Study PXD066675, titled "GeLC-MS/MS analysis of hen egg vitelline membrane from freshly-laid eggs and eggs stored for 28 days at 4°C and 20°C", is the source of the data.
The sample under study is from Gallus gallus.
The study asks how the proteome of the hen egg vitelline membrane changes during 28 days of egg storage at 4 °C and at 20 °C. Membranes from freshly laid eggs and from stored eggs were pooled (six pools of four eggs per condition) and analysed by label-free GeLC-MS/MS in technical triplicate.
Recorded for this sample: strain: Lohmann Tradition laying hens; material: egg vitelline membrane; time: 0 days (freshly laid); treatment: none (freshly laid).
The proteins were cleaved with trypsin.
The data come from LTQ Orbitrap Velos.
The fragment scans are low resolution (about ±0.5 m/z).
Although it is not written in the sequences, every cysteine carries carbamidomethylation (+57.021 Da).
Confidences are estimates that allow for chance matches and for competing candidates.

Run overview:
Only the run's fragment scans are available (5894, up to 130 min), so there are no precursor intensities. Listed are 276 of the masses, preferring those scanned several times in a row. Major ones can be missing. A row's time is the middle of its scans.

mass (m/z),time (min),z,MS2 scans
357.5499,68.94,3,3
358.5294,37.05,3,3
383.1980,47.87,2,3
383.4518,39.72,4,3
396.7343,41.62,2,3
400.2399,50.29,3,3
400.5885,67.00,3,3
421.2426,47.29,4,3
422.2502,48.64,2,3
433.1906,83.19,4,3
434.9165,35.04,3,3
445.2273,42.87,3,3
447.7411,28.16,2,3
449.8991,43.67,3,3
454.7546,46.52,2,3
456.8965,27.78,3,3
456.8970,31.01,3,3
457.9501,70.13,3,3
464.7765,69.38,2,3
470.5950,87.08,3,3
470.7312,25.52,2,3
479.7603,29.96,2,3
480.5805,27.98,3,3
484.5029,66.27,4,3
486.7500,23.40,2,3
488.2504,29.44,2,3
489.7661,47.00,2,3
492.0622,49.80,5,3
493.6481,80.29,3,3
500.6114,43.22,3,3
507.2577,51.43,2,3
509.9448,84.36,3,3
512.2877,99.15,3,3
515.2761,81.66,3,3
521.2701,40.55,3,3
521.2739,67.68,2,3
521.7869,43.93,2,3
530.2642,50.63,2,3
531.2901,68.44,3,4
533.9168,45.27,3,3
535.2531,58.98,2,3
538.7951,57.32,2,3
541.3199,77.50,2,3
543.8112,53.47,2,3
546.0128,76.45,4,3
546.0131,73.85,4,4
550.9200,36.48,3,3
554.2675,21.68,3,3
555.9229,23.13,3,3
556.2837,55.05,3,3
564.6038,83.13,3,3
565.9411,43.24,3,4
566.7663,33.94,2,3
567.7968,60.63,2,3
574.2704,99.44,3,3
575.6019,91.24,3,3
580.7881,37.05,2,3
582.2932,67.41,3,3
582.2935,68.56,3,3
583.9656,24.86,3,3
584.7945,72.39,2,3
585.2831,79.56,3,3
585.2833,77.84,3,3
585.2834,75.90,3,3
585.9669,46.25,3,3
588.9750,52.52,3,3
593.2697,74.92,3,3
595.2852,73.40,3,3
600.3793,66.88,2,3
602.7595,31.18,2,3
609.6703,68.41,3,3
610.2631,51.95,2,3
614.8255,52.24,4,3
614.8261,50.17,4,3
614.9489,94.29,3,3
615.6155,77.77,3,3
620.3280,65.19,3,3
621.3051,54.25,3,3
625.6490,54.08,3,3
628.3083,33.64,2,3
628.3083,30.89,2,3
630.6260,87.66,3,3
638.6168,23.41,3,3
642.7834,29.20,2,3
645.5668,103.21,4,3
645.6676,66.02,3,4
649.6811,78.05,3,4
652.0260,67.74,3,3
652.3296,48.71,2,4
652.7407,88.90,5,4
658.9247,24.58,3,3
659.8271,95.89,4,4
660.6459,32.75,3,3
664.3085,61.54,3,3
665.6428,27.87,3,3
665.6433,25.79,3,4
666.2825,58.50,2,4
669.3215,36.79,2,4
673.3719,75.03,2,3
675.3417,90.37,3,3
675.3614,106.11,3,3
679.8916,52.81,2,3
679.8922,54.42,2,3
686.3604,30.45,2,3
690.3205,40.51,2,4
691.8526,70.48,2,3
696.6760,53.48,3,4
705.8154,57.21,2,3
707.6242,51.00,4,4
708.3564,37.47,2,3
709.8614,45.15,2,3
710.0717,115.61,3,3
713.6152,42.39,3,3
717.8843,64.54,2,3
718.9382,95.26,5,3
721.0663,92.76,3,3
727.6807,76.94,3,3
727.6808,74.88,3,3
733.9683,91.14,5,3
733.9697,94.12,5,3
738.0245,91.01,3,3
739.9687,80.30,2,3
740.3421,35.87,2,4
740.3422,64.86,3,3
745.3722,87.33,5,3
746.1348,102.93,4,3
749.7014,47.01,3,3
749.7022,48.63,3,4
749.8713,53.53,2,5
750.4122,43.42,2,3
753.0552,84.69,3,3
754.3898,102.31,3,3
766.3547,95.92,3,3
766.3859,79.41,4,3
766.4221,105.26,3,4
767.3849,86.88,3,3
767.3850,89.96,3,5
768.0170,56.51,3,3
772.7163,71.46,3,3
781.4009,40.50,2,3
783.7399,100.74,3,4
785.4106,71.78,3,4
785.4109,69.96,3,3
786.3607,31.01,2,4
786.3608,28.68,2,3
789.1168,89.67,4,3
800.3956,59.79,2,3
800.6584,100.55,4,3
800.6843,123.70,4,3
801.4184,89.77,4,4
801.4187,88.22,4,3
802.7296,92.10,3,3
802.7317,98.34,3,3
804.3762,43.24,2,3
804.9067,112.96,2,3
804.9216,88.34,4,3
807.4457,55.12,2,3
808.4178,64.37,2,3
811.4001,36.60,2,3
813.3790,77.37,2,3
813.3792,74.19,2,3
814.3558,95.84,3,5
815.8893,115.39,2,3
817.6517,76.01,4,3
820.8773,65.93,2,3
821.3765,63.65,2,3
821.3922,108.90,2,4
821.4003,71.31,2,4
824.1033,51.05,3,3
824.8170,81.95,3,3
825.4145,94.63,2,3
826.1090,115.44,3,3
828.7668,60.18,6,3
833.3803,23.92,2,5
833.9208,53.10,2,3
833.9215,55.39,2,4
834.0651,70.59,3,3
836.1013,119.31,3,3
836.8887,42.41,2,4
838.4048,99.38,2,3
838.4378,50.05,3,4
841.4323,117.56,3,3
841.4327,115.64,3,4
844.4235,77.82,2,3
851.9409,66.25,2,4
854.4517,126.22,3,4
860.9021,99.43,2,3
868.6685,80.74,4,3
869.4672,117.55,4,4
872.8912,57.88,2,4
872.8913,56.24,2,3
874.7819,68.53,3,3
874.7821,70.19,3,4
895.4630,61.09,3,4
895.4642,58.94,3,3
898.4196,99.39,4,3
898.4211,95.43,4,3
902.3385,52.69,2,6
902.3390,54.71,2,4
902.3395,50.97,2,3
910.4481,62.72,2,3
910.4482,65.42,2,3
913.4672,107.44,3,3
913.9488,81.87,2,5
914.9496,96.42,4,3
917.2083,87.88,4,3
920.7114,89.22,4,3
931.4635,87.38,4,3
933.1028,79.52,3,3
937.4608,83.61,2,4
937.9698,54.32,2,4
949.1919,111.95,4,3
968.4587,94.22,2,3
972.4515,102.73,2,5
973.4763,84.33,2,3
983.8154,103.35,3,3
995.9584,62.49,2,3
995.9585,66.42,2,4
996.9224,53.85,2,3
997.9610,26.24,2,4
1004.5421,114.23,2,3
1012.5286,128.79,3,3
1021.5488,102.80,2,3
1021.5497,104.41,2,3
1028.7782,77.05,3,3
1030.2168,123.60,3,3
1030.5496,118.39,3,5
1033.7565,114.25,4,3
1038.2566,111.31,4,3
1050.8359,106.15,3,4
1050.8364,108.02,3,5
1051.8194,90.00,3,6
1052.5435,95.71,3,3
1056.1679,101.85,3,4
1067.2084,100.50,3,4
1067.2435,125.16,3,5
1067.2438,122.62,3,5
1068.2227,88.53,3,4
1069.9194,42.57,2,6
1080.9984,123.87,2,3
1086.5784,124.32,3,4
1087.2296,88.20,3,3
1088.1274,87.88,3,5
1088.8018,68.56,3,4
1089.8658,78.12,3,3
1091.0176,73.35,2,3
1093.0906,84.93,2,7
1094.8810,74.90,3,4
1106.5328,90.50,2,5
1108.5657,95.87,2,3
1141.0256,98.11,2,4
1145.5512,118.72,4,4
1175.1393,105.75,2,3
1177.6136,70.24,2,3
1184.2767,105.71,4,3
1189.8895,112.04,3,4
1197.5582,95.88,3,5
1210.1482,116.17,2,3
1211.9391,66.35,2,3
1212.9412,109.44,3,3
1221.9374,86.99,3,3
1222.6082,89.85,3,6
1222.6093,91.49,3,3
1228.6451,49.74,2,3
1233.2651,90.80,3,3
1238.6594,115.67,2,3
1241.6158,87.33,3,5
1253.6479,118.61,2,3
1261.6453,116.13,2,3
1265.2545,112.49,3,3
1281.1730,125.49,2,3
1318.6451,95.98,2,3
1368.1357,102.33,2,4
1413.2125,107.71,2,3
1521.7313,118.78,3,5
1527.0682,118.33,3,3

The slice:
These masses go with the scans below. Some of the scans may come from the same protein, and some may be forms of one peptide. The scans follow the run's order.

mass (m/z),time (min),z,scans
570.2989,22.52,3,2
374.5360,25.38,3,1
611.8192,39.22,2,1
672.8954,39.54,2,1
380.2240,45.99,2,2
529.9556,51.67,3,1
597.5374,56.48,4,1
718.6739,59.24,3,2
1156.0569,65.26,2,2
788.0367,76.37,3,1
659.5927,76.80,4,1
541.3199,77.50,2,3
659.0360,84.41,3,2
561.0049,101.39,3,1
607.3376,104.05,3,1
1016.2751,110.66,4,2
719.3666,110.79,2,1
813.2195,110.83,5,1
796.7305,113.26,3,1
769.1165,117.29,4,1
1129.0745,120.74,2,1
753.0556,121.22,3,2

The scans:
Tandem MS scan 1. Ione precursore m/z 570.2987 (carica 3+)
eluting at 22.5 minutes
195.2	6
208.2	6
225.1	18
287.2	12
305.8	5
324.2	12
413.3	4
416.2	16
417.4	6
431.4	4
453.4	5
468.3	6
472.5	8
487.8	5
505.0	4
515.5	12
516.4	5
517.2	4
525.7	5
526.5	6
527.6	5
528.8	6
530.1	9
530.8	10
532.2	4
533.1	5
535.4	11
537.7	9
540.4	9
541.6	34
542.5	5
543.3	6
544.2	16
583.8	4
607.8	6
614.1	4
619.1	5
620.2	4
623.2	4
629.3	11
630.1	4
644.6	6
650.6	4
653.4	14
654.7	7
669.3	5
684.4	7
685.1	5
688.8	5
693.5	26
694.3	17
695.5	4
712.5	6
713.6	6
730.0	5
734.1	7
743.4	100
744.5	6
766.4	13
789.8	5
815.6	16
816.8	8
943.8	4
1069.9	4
Marked peaks: 743.4 [y(14)++], 541.6 [y(15)+++], 693.5 [y(13)++], 225.1 [b(2)], 815.6 [y(8)], 416.2 [y(4)], 653.4 [b(6)], 766.4 [b(7)], 324.2 [b(3)], 515.5 [y(5)], 629.3 [y(12)++], 472.5 [y(9)++], 816.8 [y(8) iso1], 528.8 [y(10)++], 417.4 [y(4) iso1], 644.6 [y(6)], 516.4 [y(5) iso1], 453.4 [b(4)]
Leading candidate: SHVEEALKGNEVPTAK, probability 99%
From: Apolipoprotein B (APOB, A0A8V0XV56)

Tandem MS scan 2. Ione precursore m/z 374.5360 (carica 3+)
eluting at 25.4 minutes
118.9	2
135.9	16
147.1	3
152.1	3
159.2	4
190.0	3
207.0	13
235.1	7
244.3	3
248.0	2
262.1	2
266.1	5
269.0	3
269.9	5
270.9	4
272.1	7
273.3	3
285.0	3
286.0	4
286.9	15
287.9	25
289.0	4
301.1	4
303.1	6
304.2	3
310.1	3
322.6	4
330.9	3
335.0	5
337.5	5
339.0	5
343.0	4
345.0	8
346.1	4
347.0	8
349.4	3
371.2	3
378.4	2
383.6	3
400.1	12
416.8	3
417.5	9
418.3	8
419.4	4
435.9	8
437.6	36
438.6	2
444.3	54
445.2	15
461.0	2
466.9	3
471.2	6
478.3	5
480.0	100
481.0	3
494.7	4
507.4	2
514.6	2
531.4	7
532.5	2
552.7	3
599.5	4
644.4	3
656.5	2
Marked peaks: 480.0 [y(8)++], 444.3 [y(7)++], 235.1 [b(2)], 531.4 [y(4)], 478.3 [b(4)], 644.4 [y(5)], 147.1 [y(1)], 532.5 [y(4) iso1]
Leading candidate: YANELLDRK, probability 99%
From: Apolipoprotein B (APOB, A0A8V0XV56)

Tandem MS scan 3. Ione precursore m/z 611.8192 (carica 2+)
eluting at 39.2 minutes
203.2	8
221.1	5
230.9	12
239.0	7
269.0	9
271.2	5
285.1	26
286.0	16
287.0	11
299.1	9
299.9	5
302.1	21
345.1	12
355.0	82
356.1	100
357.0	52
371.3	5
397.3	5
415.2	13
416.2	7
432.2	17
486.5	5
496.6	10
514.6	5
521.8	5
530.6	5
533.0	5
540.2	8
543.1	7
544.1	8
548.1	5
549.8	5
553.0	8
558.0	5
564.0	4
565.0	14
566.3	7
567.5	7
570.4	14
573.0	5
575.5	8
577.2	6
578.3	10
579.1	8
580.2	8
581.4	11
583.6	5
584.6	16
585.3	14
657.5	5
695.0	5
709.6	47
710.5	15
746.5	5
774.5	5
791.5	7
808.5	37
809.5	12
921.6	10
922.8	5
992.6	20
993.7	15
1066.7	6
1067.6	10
Marked peaks: 355.0 [y(6)++], 709.6 [y(6)], 808.5 [y(7)], 302.1 [b(3)], 992.6 [y(9)], 432.2 [y(4)], 993.7 [y(9) iso1], 710.5 [y(6) iso1], 415.2 [b(4)], 230.9 [b(2)], 809.5 [y(7) iso1], 345.1 [y(3)], 921.6 [y(8)], 578.3 [y(5)-NH3], 203.2 [a(2)], 577.2 [y(5)-H2O], 397.3 [b(4)-H2O], 774.5 [b(7)-NH3]
Leading candidate: TEALVNYSPTK, probability 99%
From: Apolipoprotein B (APOB, A0A8V0XV56)

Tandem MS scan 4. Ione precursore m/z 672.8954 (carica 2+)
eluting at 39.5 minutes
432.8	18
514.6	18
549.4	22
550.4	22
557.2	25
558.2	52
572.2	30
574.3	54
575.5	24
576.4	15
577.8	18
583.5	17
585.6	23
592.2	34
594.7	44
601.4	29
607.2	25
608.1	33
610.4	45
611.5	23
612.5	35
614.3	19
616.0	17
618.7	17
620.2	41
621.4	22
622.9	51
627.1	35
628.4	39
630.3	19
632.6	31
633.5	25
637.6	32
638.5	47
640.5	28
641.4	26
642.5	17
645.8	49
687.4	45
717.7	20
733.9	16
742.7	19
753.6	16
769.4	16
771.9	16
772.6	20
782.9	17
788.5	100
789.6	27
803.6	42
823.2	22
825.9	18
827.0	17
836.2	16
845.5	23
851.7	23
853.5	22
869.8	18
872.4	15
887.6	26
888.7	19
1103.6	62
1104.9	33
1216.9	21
Marked peaks: 788.5 [y(7)], 1103.6 [y(10)], 574.3 [y(5)], 687.4 [y(6)], 640.5 [b(6)-H2O], 789.6 [y(7) iso1], 887.6 [y(8)], 557.2 [b(5)], 575.5 [y(5) iso1], 888.7 [y(8) iso1], 753.6 [b(7)-H2O], 872.4 [b(8)]
Leading candidate: KISEVTLTGQIR, probability 99%
From: Apolipoprotein B (APOB, A0A8V0XV56)

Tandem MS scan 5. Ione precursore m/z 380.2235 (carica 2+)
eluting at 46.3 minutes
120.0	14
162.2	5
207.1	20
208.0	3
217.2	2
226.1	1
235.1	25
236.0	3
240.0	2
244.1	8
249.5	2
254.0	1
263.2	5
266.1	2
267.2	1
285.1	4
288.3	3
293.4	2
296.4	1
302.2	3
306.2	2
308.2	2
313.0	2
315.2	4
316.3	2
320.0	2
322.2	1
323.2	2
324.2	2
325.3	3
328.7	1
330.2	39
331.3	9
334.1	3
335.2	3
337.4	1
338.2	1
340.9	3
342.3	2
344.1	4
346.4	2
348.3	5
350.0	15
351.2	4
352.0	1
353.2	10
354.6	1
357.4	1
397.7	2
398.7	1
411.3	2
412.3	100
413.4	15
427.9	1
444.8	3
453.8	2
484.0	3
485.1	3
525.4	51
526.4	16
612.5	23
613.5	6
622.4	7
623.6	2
Marked peaks: 412.3 [y(4)], 525.4 [y(5)], 330.2 [b(3)-H2O], 235.1 [b(2)], 612.5 [y(6)], 207.1 [a(2)], 526.4 [y(5) iso1], 413.4 [y(4) iso1], 244.1 [y(2)], 263.2 [y(5)++], 348.3 [b(3)], 315.2 [y(3)], 217.2 [b(2)-H2O]
Leading candidate: FSIPAPK, probability 99%
From: Apolipoprotein B (APOB, A0A8V0XV56)

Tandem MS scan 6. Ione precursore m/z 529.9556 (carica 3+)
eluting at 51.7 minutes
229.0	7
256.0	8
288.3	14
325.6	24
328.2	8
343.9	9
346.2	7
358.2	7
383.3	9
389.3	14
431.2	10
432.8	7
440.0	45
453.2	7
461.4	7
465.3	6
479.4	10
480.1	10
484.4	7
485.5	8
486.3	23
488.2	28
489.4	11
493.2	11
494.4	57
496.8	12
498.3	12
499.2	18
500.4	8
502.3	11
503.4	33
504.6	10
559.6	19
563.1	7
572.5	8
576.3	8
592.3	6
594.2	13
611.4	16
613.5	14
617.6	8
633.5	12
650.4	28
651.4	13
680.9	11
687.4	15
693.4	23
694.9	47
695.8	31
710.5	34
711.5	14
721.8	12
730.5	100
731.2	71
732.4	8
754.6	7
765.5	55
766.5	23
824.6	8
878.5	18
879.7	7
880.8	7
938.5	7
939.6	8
Marked peaks: 730.5 [y(12)++], 765.5 [y(6)], 694.9 [y(11)++], 440.0 [y(7)++], 710.5 [b(6)], 503.4 [y(4)], 650.4 [y(5)], 486.3 [y(4)-NH3], 766.5 [y(6) iso1], 878.5 [y(7)], 611.4 [b(5)], 613.5 [y(10)++], 389.3 [y(3)], 711.5 [b(6) iso1], 651.4 [y(5) iso1], 383.3 [y(6)++], 346.2 [b(3)-NH3], 938.5 [b(8)], 563.1 [y(9)++]
Leading candidate: KAYTFVIDFNNKK, probability 99%
From: Apolipoprotein B (APOB, A0A8V0XV56)

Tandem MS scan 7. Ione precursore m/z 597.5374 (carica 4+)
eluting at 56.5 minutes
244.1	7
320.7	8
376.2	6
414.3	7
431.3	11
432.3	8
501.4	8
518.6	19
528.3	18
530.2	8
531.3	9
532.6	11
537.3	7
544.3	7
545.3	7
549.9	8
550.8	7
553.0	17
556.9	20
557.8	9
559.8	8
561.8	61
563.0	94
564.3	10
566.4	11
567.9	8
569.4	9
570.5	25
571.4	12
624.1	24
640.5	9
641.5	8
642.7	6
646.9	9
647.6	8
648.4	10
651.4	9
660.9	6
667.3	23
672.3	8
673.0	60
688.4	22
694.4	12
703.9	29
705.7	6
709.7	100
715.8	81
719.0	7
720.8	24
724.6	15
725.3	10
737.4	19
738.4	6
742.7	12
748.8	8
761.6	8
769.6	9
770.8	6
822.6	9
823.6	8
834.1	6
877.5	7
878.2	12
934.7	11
Marked peaks: 715.8 [b(13)-H2O++ or y(19)+++], 720.8 [y(13)++], 518.6 [y(14)+++], 934.7 [y(17)++], 725.3 [b(13)++], 569.4 [y(5)], 646.9 [y(12)++], 640.5 [y(6)], 769.6 [y(7)], 244.1 [b(3)], 414.3 [y(4)-H2O], 877.5 [y(16)++], 834.1 [y(15)++]
Leading candidate: SGVEM[Oxidation]NSNIFHESGIEAHVSVK, probability 99%
From: Apolipoprotein B (APOB, A0A8V0XV56)

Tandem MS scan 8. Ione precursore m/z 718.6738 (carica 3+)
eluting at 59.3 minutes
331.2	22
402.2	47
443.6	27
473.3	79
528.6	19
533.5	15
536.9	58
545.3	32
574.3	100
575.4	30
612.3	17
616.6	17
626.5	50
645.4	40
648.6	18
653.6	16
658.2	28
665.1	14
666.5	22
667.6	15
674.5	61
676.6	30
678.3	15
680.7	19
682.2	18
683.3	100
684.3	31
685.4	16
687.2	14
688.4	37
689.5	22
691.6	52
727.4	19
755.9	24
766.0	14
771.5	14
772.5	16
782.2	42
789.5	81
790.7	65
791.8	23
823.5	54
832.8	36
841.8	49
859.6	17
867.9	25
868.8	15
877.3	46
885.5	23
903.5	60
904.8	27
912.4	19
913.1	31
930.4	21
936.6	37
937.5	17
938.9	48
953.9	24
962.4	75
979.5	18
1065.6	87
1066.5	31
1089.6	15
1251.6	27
Marked peaks: 574.3 [y(6)], 683.3 [b(11)++], 1065.6 [b(9)], 789.5 [y(9)], 473.3 [y(5)], 962.4 [b(18)++], 903.5 [y(10)], 823.5 [b(7)], 626.5 [b(10)++], 841.8 [b(15)++], 938.9 [y(18)++], 402.2 [y(4)], 877.3 [b(16)++], 645.4 [y(7)], 936.6 [b(8)], 545.3 [y(11)++], 1066.5 [b(9) iso1], 575.4 [y(6) iso1], 1251.6 [b(10)], 867.9 [b(16)-H2O++], 331.2 [y(3)], 666.5 [y(13)++], 912.4 [b(17)++], 937.5 [b(8) iso1], 1089.6 [y(11)], 533.5 [b(9)++], 771.5 [y(9)-H2O]
Leading candidate: YDSEKAELEWNSGATAAVGR, probability 99%
From: Apolipoprotein B (APOB, A0A8V0XV56)

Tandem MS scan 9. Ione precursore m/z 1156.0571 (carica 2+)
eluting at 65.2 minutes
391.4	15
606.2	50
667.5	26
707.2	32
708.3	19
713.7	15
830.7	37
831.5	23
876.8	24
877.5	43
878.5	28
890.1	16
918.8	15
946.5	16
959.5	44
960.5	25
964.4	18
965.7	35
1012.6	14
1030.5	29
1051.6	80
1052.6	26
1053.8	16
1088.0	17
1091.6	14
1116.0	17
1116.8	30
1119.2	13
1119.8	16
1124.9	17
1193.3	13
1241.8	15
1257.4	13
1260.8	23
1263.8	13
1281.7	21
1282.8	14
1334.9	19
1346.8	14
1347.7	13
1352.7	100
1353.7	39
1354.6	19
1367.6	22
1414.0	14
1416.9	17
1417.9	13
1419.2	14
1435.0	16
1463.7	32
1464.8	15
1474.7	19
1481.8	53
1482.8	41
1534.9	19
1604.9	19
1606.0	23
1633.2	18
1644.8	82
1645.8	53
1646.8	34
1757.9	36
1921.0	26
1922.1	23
Marked peaks: 1352.7 [y(14)], 1644.8 [y(16)], 1051.6 [y(11)], 1645.8 [y(16) iso1], 1481.8 [y(15)], 606.2 [y(6)], 959.5 [b(7)], 877.5 [y(9)], 1482.8 [y(15) iso1], 1353.7 [y(14) iso1], 830.7 [b(6)], 1757.9 [y(17)], 707.2 [y(7)], 1030.5 [b(8)], 878.5 [y(9) iso1], 667.5 [b(5)], 1921.0 [y(18)], 1052.6 [y(11) iso1], 960.5 [b(7) iso1], 1260.8 [b(10)], 831.5 [b(6) iso1], 1606.0 [b(14) iso1], 1922.1 [y(18) iso1], 1281.7 [y(13)], 1604.9 [b(14)], 708.3 [y(7) iso1], 1474.7 [b(13)-NH3], 964.4 [y(10)], 946.5 [y(10)-H2O], 391.4 [b(3)], 1012.6 [b(8)-H2O], 1282.8 [y(13) iso1]
Leading candidate: KYVYLYEAETSSGITGTADSR, probability 99%
From: Apolipoprotein B (APOB, A0A8V0XV56)

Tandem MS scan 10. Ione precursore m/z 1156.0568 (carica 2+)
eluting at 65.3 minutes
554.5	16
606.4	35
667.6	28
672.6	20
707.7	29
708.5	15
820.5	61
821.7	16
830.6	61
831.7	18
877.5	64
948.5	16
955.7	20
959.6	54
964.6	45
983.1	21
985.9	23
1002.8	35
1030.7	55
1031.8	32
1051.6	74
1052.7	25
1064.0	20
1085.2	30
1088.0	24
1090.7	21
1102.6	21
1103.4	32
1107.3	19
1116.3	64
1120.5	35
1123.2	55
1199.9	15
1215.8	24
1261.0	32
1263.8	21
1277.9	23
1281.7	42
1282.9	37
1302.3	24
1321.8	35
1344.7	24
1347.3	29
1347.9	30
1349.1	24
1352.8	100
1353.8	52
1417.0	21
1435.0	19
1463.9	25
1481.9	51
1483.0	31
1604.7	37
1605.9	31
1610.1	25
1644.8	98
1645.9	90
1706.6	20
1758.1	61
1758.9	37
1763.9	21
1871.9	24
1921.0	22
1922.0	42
Same precursor as scan 9 and at about the same time. Shared peaks include that scan's y(10), y(11), y(13), y(14), y(15), y(16), y(17) and y(18).
Marked peaks: 1352.8 [y(14)], 1644.8 [y(16)], 1645.9 [y(16) iso1], 1051.6 [y(11)], 877.5 [y(9)], 820.5 [y(8)], 1758.1 [y(17)], 830.6 [b(6)], 1030.7 [b(8)], 959.6 [b(7)], 1353.8 [y(14) iso1], 1481.9 [y(15)], 964.6 [y(10)], 1281.7 [y(13)], 606.4 [y(6)], 1031.8 [b(8) iso1], 1483.0 [y(15) iso1], 707.7 [y(7)], 667.6 [b(5)], 1463.9 [a(13) or y(15)-H2O], 1052.7 [y(11) iso1], 1921.0 [y(18)], 1263.8 [y(13)-H2O], 831.7 [b(6) iso1], 821.7 [y(8) iso1], 554.5 [b(4)], 708.5 [y(7) iso1]
Leading candidate: KYVYLYEAETSSGITGTADSR, probability 99%
From: Apolipoprotein B (APOB, A0A8V0XV56)

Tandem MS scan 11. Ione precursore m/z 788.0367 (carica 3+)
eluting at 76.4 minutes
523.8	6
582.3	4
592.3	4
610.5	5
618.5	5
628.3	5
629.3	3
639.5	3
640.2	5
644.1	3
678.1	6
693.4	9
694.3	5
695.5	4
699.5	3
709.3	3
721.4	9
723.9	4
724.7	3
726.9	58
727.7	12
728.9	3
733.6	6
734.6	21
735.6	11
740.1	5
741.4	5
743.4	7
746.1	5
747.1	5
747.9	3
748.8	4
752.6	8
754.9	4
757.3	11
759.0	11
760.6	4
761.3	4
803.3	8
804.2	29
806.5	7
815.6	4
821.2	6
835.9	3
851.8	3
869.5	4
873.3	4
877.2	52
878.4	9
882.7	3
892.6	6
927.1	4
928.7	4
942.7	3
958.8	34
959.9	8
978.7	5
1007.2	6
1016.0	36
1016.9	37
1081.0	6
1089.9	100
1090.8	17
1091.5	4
Marked peaks: 1089.9 [y(18)++], 726.9 [y(18)+++], 877.2 [y(15)++], 1016.0 [y(17)++], 958.8 [y(16)++], 757.3 [b(6)], 693.4 [y(12)++], 618.5 [y(5)]
Leading candidate: ALFDYFGYSHDGKQDQEITK, probability 90%
From: Apolipoprotein B (APOB, A0A8V0XV56)

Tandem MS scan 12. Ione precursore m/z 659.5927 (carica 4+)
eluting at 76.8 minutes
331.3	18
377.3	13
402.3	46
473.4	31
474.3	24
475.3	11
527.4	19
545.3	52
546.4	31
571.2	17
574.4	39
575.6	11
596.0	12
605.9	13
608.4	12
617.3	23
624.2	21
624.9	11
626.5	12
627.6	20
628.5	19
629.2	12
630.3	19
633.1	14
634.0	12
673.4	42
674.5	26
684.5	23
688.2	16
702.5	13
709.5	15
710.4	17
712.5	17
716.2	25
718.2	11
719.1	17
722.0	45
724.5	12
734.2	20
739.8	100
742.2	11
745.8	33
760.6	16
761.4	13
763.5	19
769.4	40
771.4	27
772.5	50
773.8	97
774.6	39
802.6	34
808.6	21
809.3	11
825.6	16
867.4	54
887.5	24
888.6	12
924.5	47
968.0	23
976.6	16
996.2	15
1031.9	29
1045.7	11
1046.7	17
Against scan 8, the neutral mass is about 481.34 Da heavier. The peaks in common include scan 8's y(3), y(4), y(5), y(6) and y(11)++. Moved by the same mass, divided by the ion's charge: that scan's b(9)++ to 773.8 (b(13)++ here), b(10)++ to 867.4 (b(14)++ here).
Marked peaks: 773.8 [b(13)++], 867.4 [b(14)++], 545.3 [y(11)++], 402.3 [y(4)], 722.0 [b(19)+++ or y(14)-H2O++], 769.4 [b(21)+++], 574.4 [y(6)], 745.8 [b(20)+++], 473.4 [y(5)], 1031.9 [b(18)++], 684.5 [y(8)-H2O], 331.3 [y(3)], 976.6 [b(8)], 760.6 [b(6)], 709.5 [b(12)++], 996.2 [y(19)++ or b(17)++], 702.5 [y(8)], 575.6 [y(6) iso1]
Leading candidate: VLLRYDSEKAELEWNSGATAAVGR, probability 99%
From: Apolipoprotein B (APOB, A0A8V0XV56)

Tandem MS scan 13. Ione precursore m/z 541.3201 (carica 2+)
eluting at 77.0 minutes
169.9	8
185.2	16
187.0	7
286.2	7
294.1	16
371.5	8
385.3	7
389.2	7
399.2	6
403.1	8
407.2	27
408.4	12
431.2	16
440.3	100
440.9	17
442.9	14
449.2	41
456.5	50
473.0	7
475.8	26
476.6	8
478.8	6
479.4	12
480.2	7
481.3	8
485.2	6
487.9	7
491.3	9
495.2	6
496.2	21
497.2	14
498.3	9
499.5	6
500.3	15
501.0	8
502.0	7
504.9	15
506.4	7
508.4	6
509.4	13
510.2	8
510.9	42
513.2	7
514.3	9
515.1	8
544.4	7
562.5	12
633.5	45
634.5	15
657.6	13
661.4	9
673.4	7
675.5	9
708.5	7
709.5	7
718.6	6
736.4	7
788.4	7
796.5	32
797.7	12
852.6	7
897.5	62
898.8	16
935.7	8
Marked peaks: 897.5 [y(7)], 633.5 [y(5)], 449.2 [b(4)], 796.5 [y(6)], 407.2 [y(3)], 431.2 [b(4)-H2O], 185.2 [b(2)], 294.1 [y(2)], 634.5 [y(5) iso1], 657.6 [b(6)-H2O], 562.5 [b(5)], 797.7 [y(6) iso1], 675.5 [b(6)], 935.7 [b(8)], 389.2 [y(3)-H2O], 286.2 [b(3)], 788.4 [b(7)], 544.4 [b(5)-H2O]
Leading candidate: LATYLILM[Oxidation]K, probability 99%
From: Apolipoprotein B (APOB, A0A8V0XV56)

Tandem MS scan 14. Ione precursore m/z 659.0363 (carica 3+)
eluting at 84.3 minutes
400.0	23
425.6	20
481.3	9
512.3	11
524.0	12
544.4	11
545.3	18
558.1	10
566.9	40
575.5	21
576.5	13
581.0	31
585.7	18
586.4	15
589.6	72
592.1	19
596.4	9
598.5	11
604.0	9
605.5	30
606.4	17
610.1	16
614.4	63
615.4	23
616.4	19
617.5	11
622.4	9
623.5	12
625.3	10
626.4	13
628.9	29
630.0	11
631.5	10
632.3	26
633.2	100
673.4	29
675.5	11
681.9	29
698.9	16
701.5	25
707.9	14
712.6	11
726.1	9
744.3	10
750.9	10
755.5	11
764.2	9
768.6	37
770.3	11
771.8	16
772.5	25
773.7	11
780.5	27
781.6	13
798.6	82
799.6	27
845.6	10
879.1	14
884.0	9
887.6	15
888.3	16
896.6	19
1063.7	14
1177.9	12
Marked peaks: 798.6 [y(8)], 589.6 [b(10)++], 614.4 [y(6)], 799.6 [y(8) iso1], 780.5 [y(8)-H2O], 701.5 [y(7)], 400.0 [y(8)++], 615.4 [y(6) iso1], 1063.7 [b(9)], 781.6 [y(8)-H2O iso1], 544.4 [b(5)-H2O], 675.5 [b(6)], 845.6 [y(15)++], 596.4 [y(6)-H2O], 764.2 [y(14)++]
Leading candidate: LATYLILM[Oxidation]KNPSPADLAK, probability 99%
From: Apolipoprotein B (APOB, A0A8V0XV56)

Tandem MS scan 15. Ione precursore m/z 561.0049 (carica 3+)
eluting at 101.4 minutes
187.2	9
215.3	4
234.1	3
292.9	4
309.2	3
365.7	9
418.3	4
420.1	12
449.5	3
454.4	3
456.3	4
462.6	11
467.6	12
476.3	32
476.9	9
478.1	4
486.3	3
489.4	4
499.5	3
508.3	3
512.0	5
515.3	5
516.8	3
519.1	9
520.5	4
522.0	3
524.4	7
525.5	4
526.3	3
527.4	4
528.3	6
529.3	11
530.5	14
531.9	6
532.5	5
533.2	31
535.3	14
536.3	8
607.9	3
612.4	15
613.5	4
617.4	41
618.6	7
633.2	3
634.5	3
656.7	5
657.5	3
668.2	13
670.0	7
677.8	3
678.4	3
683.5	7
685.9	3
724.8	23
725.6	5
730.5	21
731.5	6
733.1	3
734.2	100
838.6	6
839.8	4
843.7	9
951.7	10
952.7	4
Marked peaks: 734.2 [y(13)++], 617.4 [y(6)], 476.3 [b(8)++], 533.2 [b(9)++], 724.8 [b(13)++], 730.5 [y(7)], 612.4 [b(5)], 535.3 [y(10)++], 668.2 [b(12)++], 467.6 [b(8)-H2O++], 420.1 [b(7)++], 529.3 [y(5)-NH3], 951.7 [b(8)], 365.7 [y(7)++], 187.2 [a(2)], 670.0 [y(12)++], 618.6 [y(6) iso1], 838.6 [b(7)], 731.5 [y(7) iso1], 528.3 [y(5)-H2O], 215.3 [b(2)], 418.3 [y(4)], 613.5 [b(5) iso1], 839.8 [b(7) iso1], 952.7 [b(8) iso1]
Leading candidate: TLQRIPEIIAQAISK, probability 99%
From: Apolipoprotein B (APOB, A0A8V0XV56)

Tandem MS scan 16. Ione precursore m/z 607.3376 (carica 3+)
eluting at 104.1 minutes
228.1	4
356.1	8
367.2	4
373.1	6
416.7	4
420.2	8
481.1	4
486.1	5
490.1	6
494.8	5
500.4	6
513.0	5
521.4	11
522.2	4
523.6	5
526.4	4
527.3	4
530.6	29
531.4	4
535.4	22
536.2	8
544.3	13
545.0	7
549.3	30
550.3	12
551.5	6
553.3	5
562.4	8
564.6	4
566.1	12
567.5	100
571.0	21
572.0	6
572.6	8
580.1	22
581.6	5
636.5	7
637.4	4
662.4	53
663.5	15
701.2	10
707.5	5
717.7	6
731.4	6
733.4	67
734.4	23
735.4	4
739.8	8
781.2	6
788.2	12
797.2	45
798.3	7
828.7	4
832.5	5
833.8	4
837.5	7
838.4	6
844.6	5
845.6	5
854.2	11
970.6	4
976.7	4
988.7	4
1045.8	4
Marked peaks: 733.4 [y(6)], 662.4 [y(5)], 797.2 [y(14)++], 549.3 [y(4)], 734.4 [y(6) iso1], 580.1 [b(11)++], 535.4 [b(10)-H2O++], 571.0 [b(11)-H2O++], 663.5 [y(5) iso1], 544.3 [b(10)++], 788.2 [y(14)-H2O++], 550.3 [y(4) iso1], 854.2 [y(15)++], 701.2 [b(13)++], 420.2 [y(3)], 636.5 [b(12)++], 837.5 [b(15)++], 490.1 [b(4)], 731.4 [b(6)], 781.2 [b(14)++], 832.5 [y(7)], 844.6 [b(7)], 494.8 [b(9)++], 988.7 [b(9)], 228.1 [b(2)]
Leading candidate: LNDFKLLGSVALECIK, probability 99%
From: Apolipoprotein B (APOB, A0A8V0XV56)

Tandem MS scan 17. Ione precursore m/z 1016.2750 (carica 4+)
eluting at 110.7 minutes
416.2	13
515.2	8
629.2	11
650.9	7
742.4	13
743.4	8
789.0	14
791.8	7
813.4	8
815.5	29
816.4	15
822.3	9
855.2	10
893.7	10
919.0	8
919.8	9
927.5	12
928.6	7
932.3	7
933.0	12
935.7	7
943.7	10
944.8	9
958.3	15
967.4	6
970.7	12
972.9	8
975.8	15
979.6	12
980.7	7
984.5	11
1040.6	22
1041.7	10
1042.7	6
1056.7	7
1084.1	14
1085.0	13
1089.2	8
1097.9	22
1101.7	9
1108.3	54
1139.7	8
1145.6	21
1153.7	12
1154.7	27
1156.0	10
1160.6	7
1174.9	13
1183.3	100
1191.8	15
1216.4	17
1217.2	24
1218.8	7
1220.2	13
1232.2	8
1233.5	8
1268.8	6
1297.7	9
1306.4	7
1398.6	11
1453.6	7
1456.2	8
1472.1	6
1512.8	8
Relative to scan 1, the neutral mass is about 2353.20 Da heavier. Recurring here: scan 1's y(4), y(5) and y(8).
Marked peaks: 815.5 [y(8)], 1097.9 [y(20)++], 1040.6 [b(10)], 1216.4 [b(34)+++], 816.4 [y(8) iso1], 975.8 [y(18)++], 1084.1 [y(30)+++], 789.0 [y(22)+++], 742.4 [b(7)], 1220.2 [y(34)+++], 416.2 [y(4)], 927.5 [b(9)], 1153.7 [b(11)], 970.7 [y(27)+++], 629.2 [y(12)++ or b(6)], 855.2 [y(16)++], 943.7 [y(9)], 1041.7 [b(10) iso1], 1232.2 [y(23)++], 515.2 [y(5)], 743.4 [b(7) iso1], 919.0 [y(17)++], 813.4 [b(8)], 1056.7 [y(10)], 932.3 [y(26)+++], 928.6 [b(9) iso1], 1268.8 [b(12)]
Leading candidate: SFVASHIANILDSDEVGIEDLKSHVEEALKGNEVPTAK, probability 99%
From: Apolipoprotein B (APOB, A0A8V0XV56)

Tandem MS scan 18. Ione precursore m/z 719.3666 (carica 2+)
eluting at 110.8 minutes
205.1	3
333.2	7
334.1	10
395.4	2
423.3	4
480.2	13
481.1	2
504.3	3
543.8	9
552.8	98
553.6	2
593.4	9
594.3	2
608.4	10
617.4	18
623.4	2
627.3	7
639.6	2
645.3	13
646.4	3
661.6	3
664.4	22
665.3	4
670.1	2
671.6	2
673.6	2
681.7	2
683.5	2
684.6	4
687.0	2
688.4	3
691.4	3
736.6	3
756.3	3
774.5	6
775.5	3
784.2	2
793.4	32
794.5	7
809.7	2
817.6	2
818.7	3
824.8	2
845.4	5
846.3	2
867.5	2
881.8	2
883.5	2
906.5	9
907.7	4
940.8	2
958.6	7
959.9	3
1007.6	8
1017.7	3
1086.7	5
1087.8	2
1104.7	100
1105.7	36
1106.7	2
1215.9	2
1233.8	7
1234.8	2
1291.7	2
Marked peaks: 1104.7 [y(10)], 552.8 [y(10)++], 793.4 [y(7)], 664.4 [y(6)], 617.4 [y(11)++ or a(6)], 480.2 [y(4)], 645.3 [b(6)], 608.4 [y(11)-H2O++], 334.1 [b(3)], 543.8 [y(10)-H2O++], 593.4 [y(5)], 906.5 [y(8)], 1007.6 [y(9)], 1233.8 [y(11)], 794.5 [y(7) iso1], 627.3 [b(6)-H2O], 958.6 [b(9)], 333.2 [y(3)], 774.5 [b(7)], 1086.7 [y(10)-H2O], 845.4 [b(8)], 907.7 [y(8) iso1], 665.3 [y(6) iso1], 205.1 [b(2)], 481.1 [y(4) iso1], 1291.7 [b(12)], 1087.8 [y(10)-H2O iso1], 594.3 [y(5) iso1], 846.3 [b(8) iso1], 1234.8 [y(11) iso1]
Leading candidate: GFEPTLEALFGEK, probability 99%
From: Apolipoprotein B (APOB, A0A8V0XV56)

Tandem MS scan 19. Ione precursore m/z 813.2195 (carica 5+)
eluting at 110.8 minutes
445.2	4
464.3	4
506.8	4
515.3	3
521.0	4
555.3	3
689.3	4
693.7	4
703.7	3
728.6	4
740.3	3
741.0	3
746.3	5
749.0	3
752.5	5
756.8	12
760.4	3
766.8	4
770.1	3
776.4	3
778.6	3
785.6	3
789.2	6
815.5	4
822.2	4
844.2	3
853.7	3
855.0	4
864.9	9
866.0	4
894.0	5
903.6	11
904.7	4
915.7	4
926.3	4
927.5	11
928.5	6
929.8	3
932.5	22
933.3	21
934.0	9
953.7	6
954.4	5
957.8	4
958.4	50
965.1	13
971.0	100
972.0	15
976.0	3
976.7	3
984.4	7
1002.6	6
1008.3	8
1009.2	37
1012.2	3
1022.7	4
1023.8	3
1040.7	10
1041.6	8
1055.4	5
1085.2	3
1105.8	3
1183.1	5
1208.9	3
Same neutral mass as scan 17, in a different charge state and at about the same time. Recurring here: that scan's b(9), y(5), y(8), y(26)+++ and y(27)+++.
Marked peaks: 971.0 [y(27)+++], 932.5 [y(26)+++], 927.5 [b(9)], 903.6 [y(25)+++], 1040.7 [b(10) or b(29)+++], 864.9 [y(24)+++], 928.5 [b(9) iso1], 815.5 [y(8)], 515.3 [y(5)]
Leading candidate: SFVASHIANILDSDEVGIEDLKSHVEEALKGNEVPTAK, probability 90%
From: Apolipoprotein B (APOB, A0A8V0XV56)

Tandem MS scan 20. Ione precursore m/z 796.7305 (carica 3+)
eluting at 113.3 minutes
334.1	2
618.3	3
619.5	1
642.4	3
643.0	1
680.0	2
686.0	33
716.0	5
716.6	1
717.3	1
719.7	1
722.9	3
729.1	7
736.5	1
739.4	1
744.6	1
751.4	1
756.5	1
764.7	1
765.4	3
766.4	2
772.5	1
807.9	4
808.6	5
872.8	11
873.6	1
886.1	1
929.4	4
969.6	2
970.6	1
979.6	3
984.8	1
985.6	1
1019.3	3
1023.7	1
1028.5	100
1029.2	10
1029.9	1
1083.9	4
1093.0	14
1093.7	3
Marked peaks: 1028.5 [y(19)++], 686.0 [y(19)+++], 1093.0 [y(20)++], 872.8 [y(16)++], 729.1 [y(20)+++], 716.0 [y(13)++], 807.9 [y(15)++], 929.4 [y(17)++], 618.3 [y(6)], 765.4 [y(7)], 979.6 [y(18)++], 642.4 [y(12)++], 766.4 [y(7) iso1], 619.5 [y(6) iso1]
Leading candidate: GFEPTLEALFGEKGFFPDTASK, probability 99%
From: Apolipoprotein B (APOB, A0A8V0XV56)

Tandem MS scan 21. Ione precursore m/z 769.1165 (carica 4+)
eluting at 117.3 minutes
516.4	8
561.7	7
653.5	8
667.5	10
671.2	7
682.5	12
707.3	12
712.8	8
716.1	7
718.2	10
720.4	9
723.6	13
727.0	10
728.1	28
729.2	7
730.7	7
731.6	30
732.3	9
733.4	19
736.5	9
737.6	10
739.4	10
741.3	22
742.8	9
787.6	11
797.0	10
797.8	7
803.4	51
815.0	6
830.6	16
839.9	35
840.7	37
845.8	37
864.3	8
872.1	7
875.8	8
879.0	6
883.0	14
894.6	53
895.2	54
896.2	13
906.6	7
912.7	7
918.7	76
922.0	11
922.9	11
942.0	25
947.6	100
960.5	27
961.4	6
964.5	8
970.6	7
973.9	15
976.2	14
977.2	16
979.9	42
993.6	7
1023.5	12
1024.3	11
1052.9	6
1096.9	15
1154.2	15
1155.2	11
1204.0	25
Marked peaks: 947.6 [y(24)+++], 894.6 [y(22)+++], 979.9 [y(16)++], 845.8 [y(21)+++], 840.7 [y(14)++], 731.6 [y(18)+++], 1204.0 [y(20)++], 741.3 [b(13)++ or y(6)-H2O], 830.6 [y(7)], 977.2 [b(17)++], 1096.9 [y(18)++], 1154.2 [y(19)++], 682.5 [y(11)++ or y(17)+++], 922.0 [y(15)++], 864.3 [b(8)-H2O], 516.4 [y(4)], 653.5 [y(16)+++], 993.6 [y(8)]
Leading candidate: M[Oxidation]SSAFQVDFSDYSKTLEKYANELLDR, probability 99%
From: Apolipoprotein B (APOB, A0A8V0XV56)

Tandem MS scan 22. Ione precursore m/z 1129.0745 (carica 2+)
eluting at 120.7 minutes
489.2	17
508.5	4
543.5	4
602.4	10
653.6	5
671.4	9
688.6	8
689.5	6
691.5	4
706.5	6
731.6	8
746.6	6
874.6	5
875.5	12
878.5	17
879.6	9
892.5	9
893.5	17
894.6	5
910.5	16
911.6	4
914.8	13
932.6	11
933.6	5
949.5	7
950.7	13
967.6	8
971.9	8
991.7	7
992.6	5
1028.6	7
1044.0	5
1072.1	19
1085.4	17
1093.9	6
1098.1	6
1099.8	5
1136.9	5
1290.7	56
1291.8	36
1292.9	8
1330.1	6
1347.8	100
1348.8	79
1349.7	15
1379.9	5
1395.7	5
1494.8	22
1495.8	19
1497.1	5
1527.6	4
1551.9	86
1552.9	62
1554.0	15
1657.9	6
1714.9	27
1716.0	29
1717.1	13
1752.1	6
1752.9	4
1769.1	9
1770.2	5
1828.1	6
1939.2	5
Marked peaks: 1347.8 [y(13)], 1551.9 [y(15)], 1348.8 [y(13) iso1], 1552.9 [y(15) iso1], 1290.7 [y(12)], 1291.8 [y(12) iso1], 1716.0 [y(16) iso1], 1714.9 [y(16)], 1494.8 [y(14)], 1495.8 [y(14) iso1], 489.2 [y(5)], 893.5 [b(8)-NH3], 878.5 [y(8)], 910.5 [b(8)], 950.7 [b(9)-NH3], 914.8 [y(17)++], 602.4 [y(6)], 1769.1 [b(16)], 892.5 [b(8)-H2O], 879.6 [y(8) iso1], 967.6 [b(9)], 731.6 [y(7)], 991.7 [y(9)], 949.5 [b(9)-H2O], 706.5 [b(6)], 1770.2 [b(16) iso1], 1379.9 [b(13)], 894.6 [b(8)-NH3 iso1], 1939.2 [b(18)], 992.6 [y(9) iso1], 543.5 [b(5)], 911.6 [b(8) iso1]
Leading candidate: TTLNLYGFGPSDIFELGLDGK, probability 99%
From: Apolipoprotein B (APOB, A0A8V0XV56)

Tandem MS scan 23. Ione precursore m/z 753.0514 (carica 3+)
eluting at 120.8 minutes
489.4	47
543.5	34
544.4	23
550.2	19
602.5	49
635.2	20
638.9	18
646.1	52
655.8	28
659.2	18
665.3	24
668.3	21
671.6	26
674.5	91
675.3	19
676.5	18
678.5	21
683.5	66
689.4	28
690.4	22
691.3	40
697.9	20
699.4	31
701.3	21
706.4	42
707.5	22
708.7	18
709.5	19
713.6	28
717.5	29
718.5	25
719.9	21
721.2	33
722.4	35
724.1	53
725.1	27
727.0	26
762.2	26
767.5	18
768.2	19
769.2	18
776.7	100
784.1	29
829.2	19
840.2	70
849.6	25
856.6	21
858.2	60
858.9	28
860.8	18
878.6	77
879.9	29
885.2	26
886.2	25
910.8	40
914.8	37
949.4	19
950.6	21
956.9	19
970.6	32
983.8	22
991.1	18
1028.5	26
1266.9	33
Same neutral mass as scan 22, at another charge and at about the same time. Recurring here: scan 22's b(5), b(6), y(5), y(6), y(8) and y(17)++.
Marked peaks: 776.7 [y(15)++], 674.5 [y(13)++], 878.6 [y(8)], 858.2 [y(16)++], 646.1 [y(12)++], 602.5 [y(6)], 489.4 [y(5)], 706.4 [b(6)], 914.8 [y(17)++], 543.5 [b(5)], 885.2 [b(16)++], 707.5 [b(6) iso1], 678.5 [a(6)], 950.6 [b(9)-NH3]
Leading candidate: TTLNLYGFGPSDIFELGLDGK, probability 99%
From: Apolipoprotein B (APOB, A0A8V0XV56)

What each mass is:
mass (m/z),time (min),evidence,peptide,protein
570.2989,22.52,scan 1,SHVEEALKGNEVPTAK,APOB
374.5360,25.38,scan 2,YANELLDRK,APOB
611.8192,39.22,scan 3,TEALVNYSPTK,APOB
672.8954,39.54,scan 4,KISEVTLTGQIR,APOB
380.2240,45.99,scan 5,FSIPAPK,APOB
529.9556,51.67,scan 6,KAYTFVIDFNNKK,APOB
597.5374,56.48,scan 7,SGVEM[Oxidation]NSNIFHESGIEAHVSVK,APOB
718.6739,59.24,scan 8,YDSEKAELEWNSGATAAVGR,APOB
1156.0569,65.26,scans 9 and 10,KYVYLYEAETSSGITGTADSR,APOB
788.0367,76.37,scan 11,ALFDYFGYSHDGKQDQEITK,APOB
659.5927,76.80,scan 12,VLLRYDSEKAELEWNSGATAAVGR,APOB
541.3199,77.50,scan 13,LATYLILM[Oxidation]K,APOB
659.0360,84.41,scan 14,LATYLILM[Oxidation]KNPSPADLAK,APOB
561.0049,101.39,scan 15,TLQRIPEIIAQAISK,APOB
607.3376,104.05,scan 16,LNDFKLLGSVALECIK,APOB
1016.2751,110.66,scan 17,SFVASHIANILDSDEVGIEDLKSHVEEALKGNEVPTAK,APOB
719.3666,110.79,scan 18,GFEPTLEALFGEK,APOB
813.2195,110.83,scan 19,SFVASHIANILDSDEVGIEDLKSHVEEALKGNEVPTAK,APOB
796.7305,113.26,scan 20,GFEPTLEALFGEKGFFPDTASK,APOB
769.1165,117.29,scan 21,M[Oxidation]SSAFQVDFSDYSKTLEKYANELLDR,APOB
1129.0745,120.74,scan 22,TTLNLYGFGPSDIFELGLDGK,APOB
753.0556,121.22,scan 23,TTLNLYGFGPSDIFELGLDGK,APOB

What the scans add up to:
- Scans 1, 2, 3, 4, 5, 6, 7, 8, 9, 10, 11, 12, 13, 14, 15, 16, 17, 18, 19, 20, 21, 22 and 23: 20 peptides of Apolipoprotein B (APOB, A0A8V0XV56). These scans cover residues 43-63, 551-568, 583-620, 667-709, 725-744, 781-811, 889-910, 916-922, 1080-1103, 1127-1137 and 1157-1207 of its 4631 residues.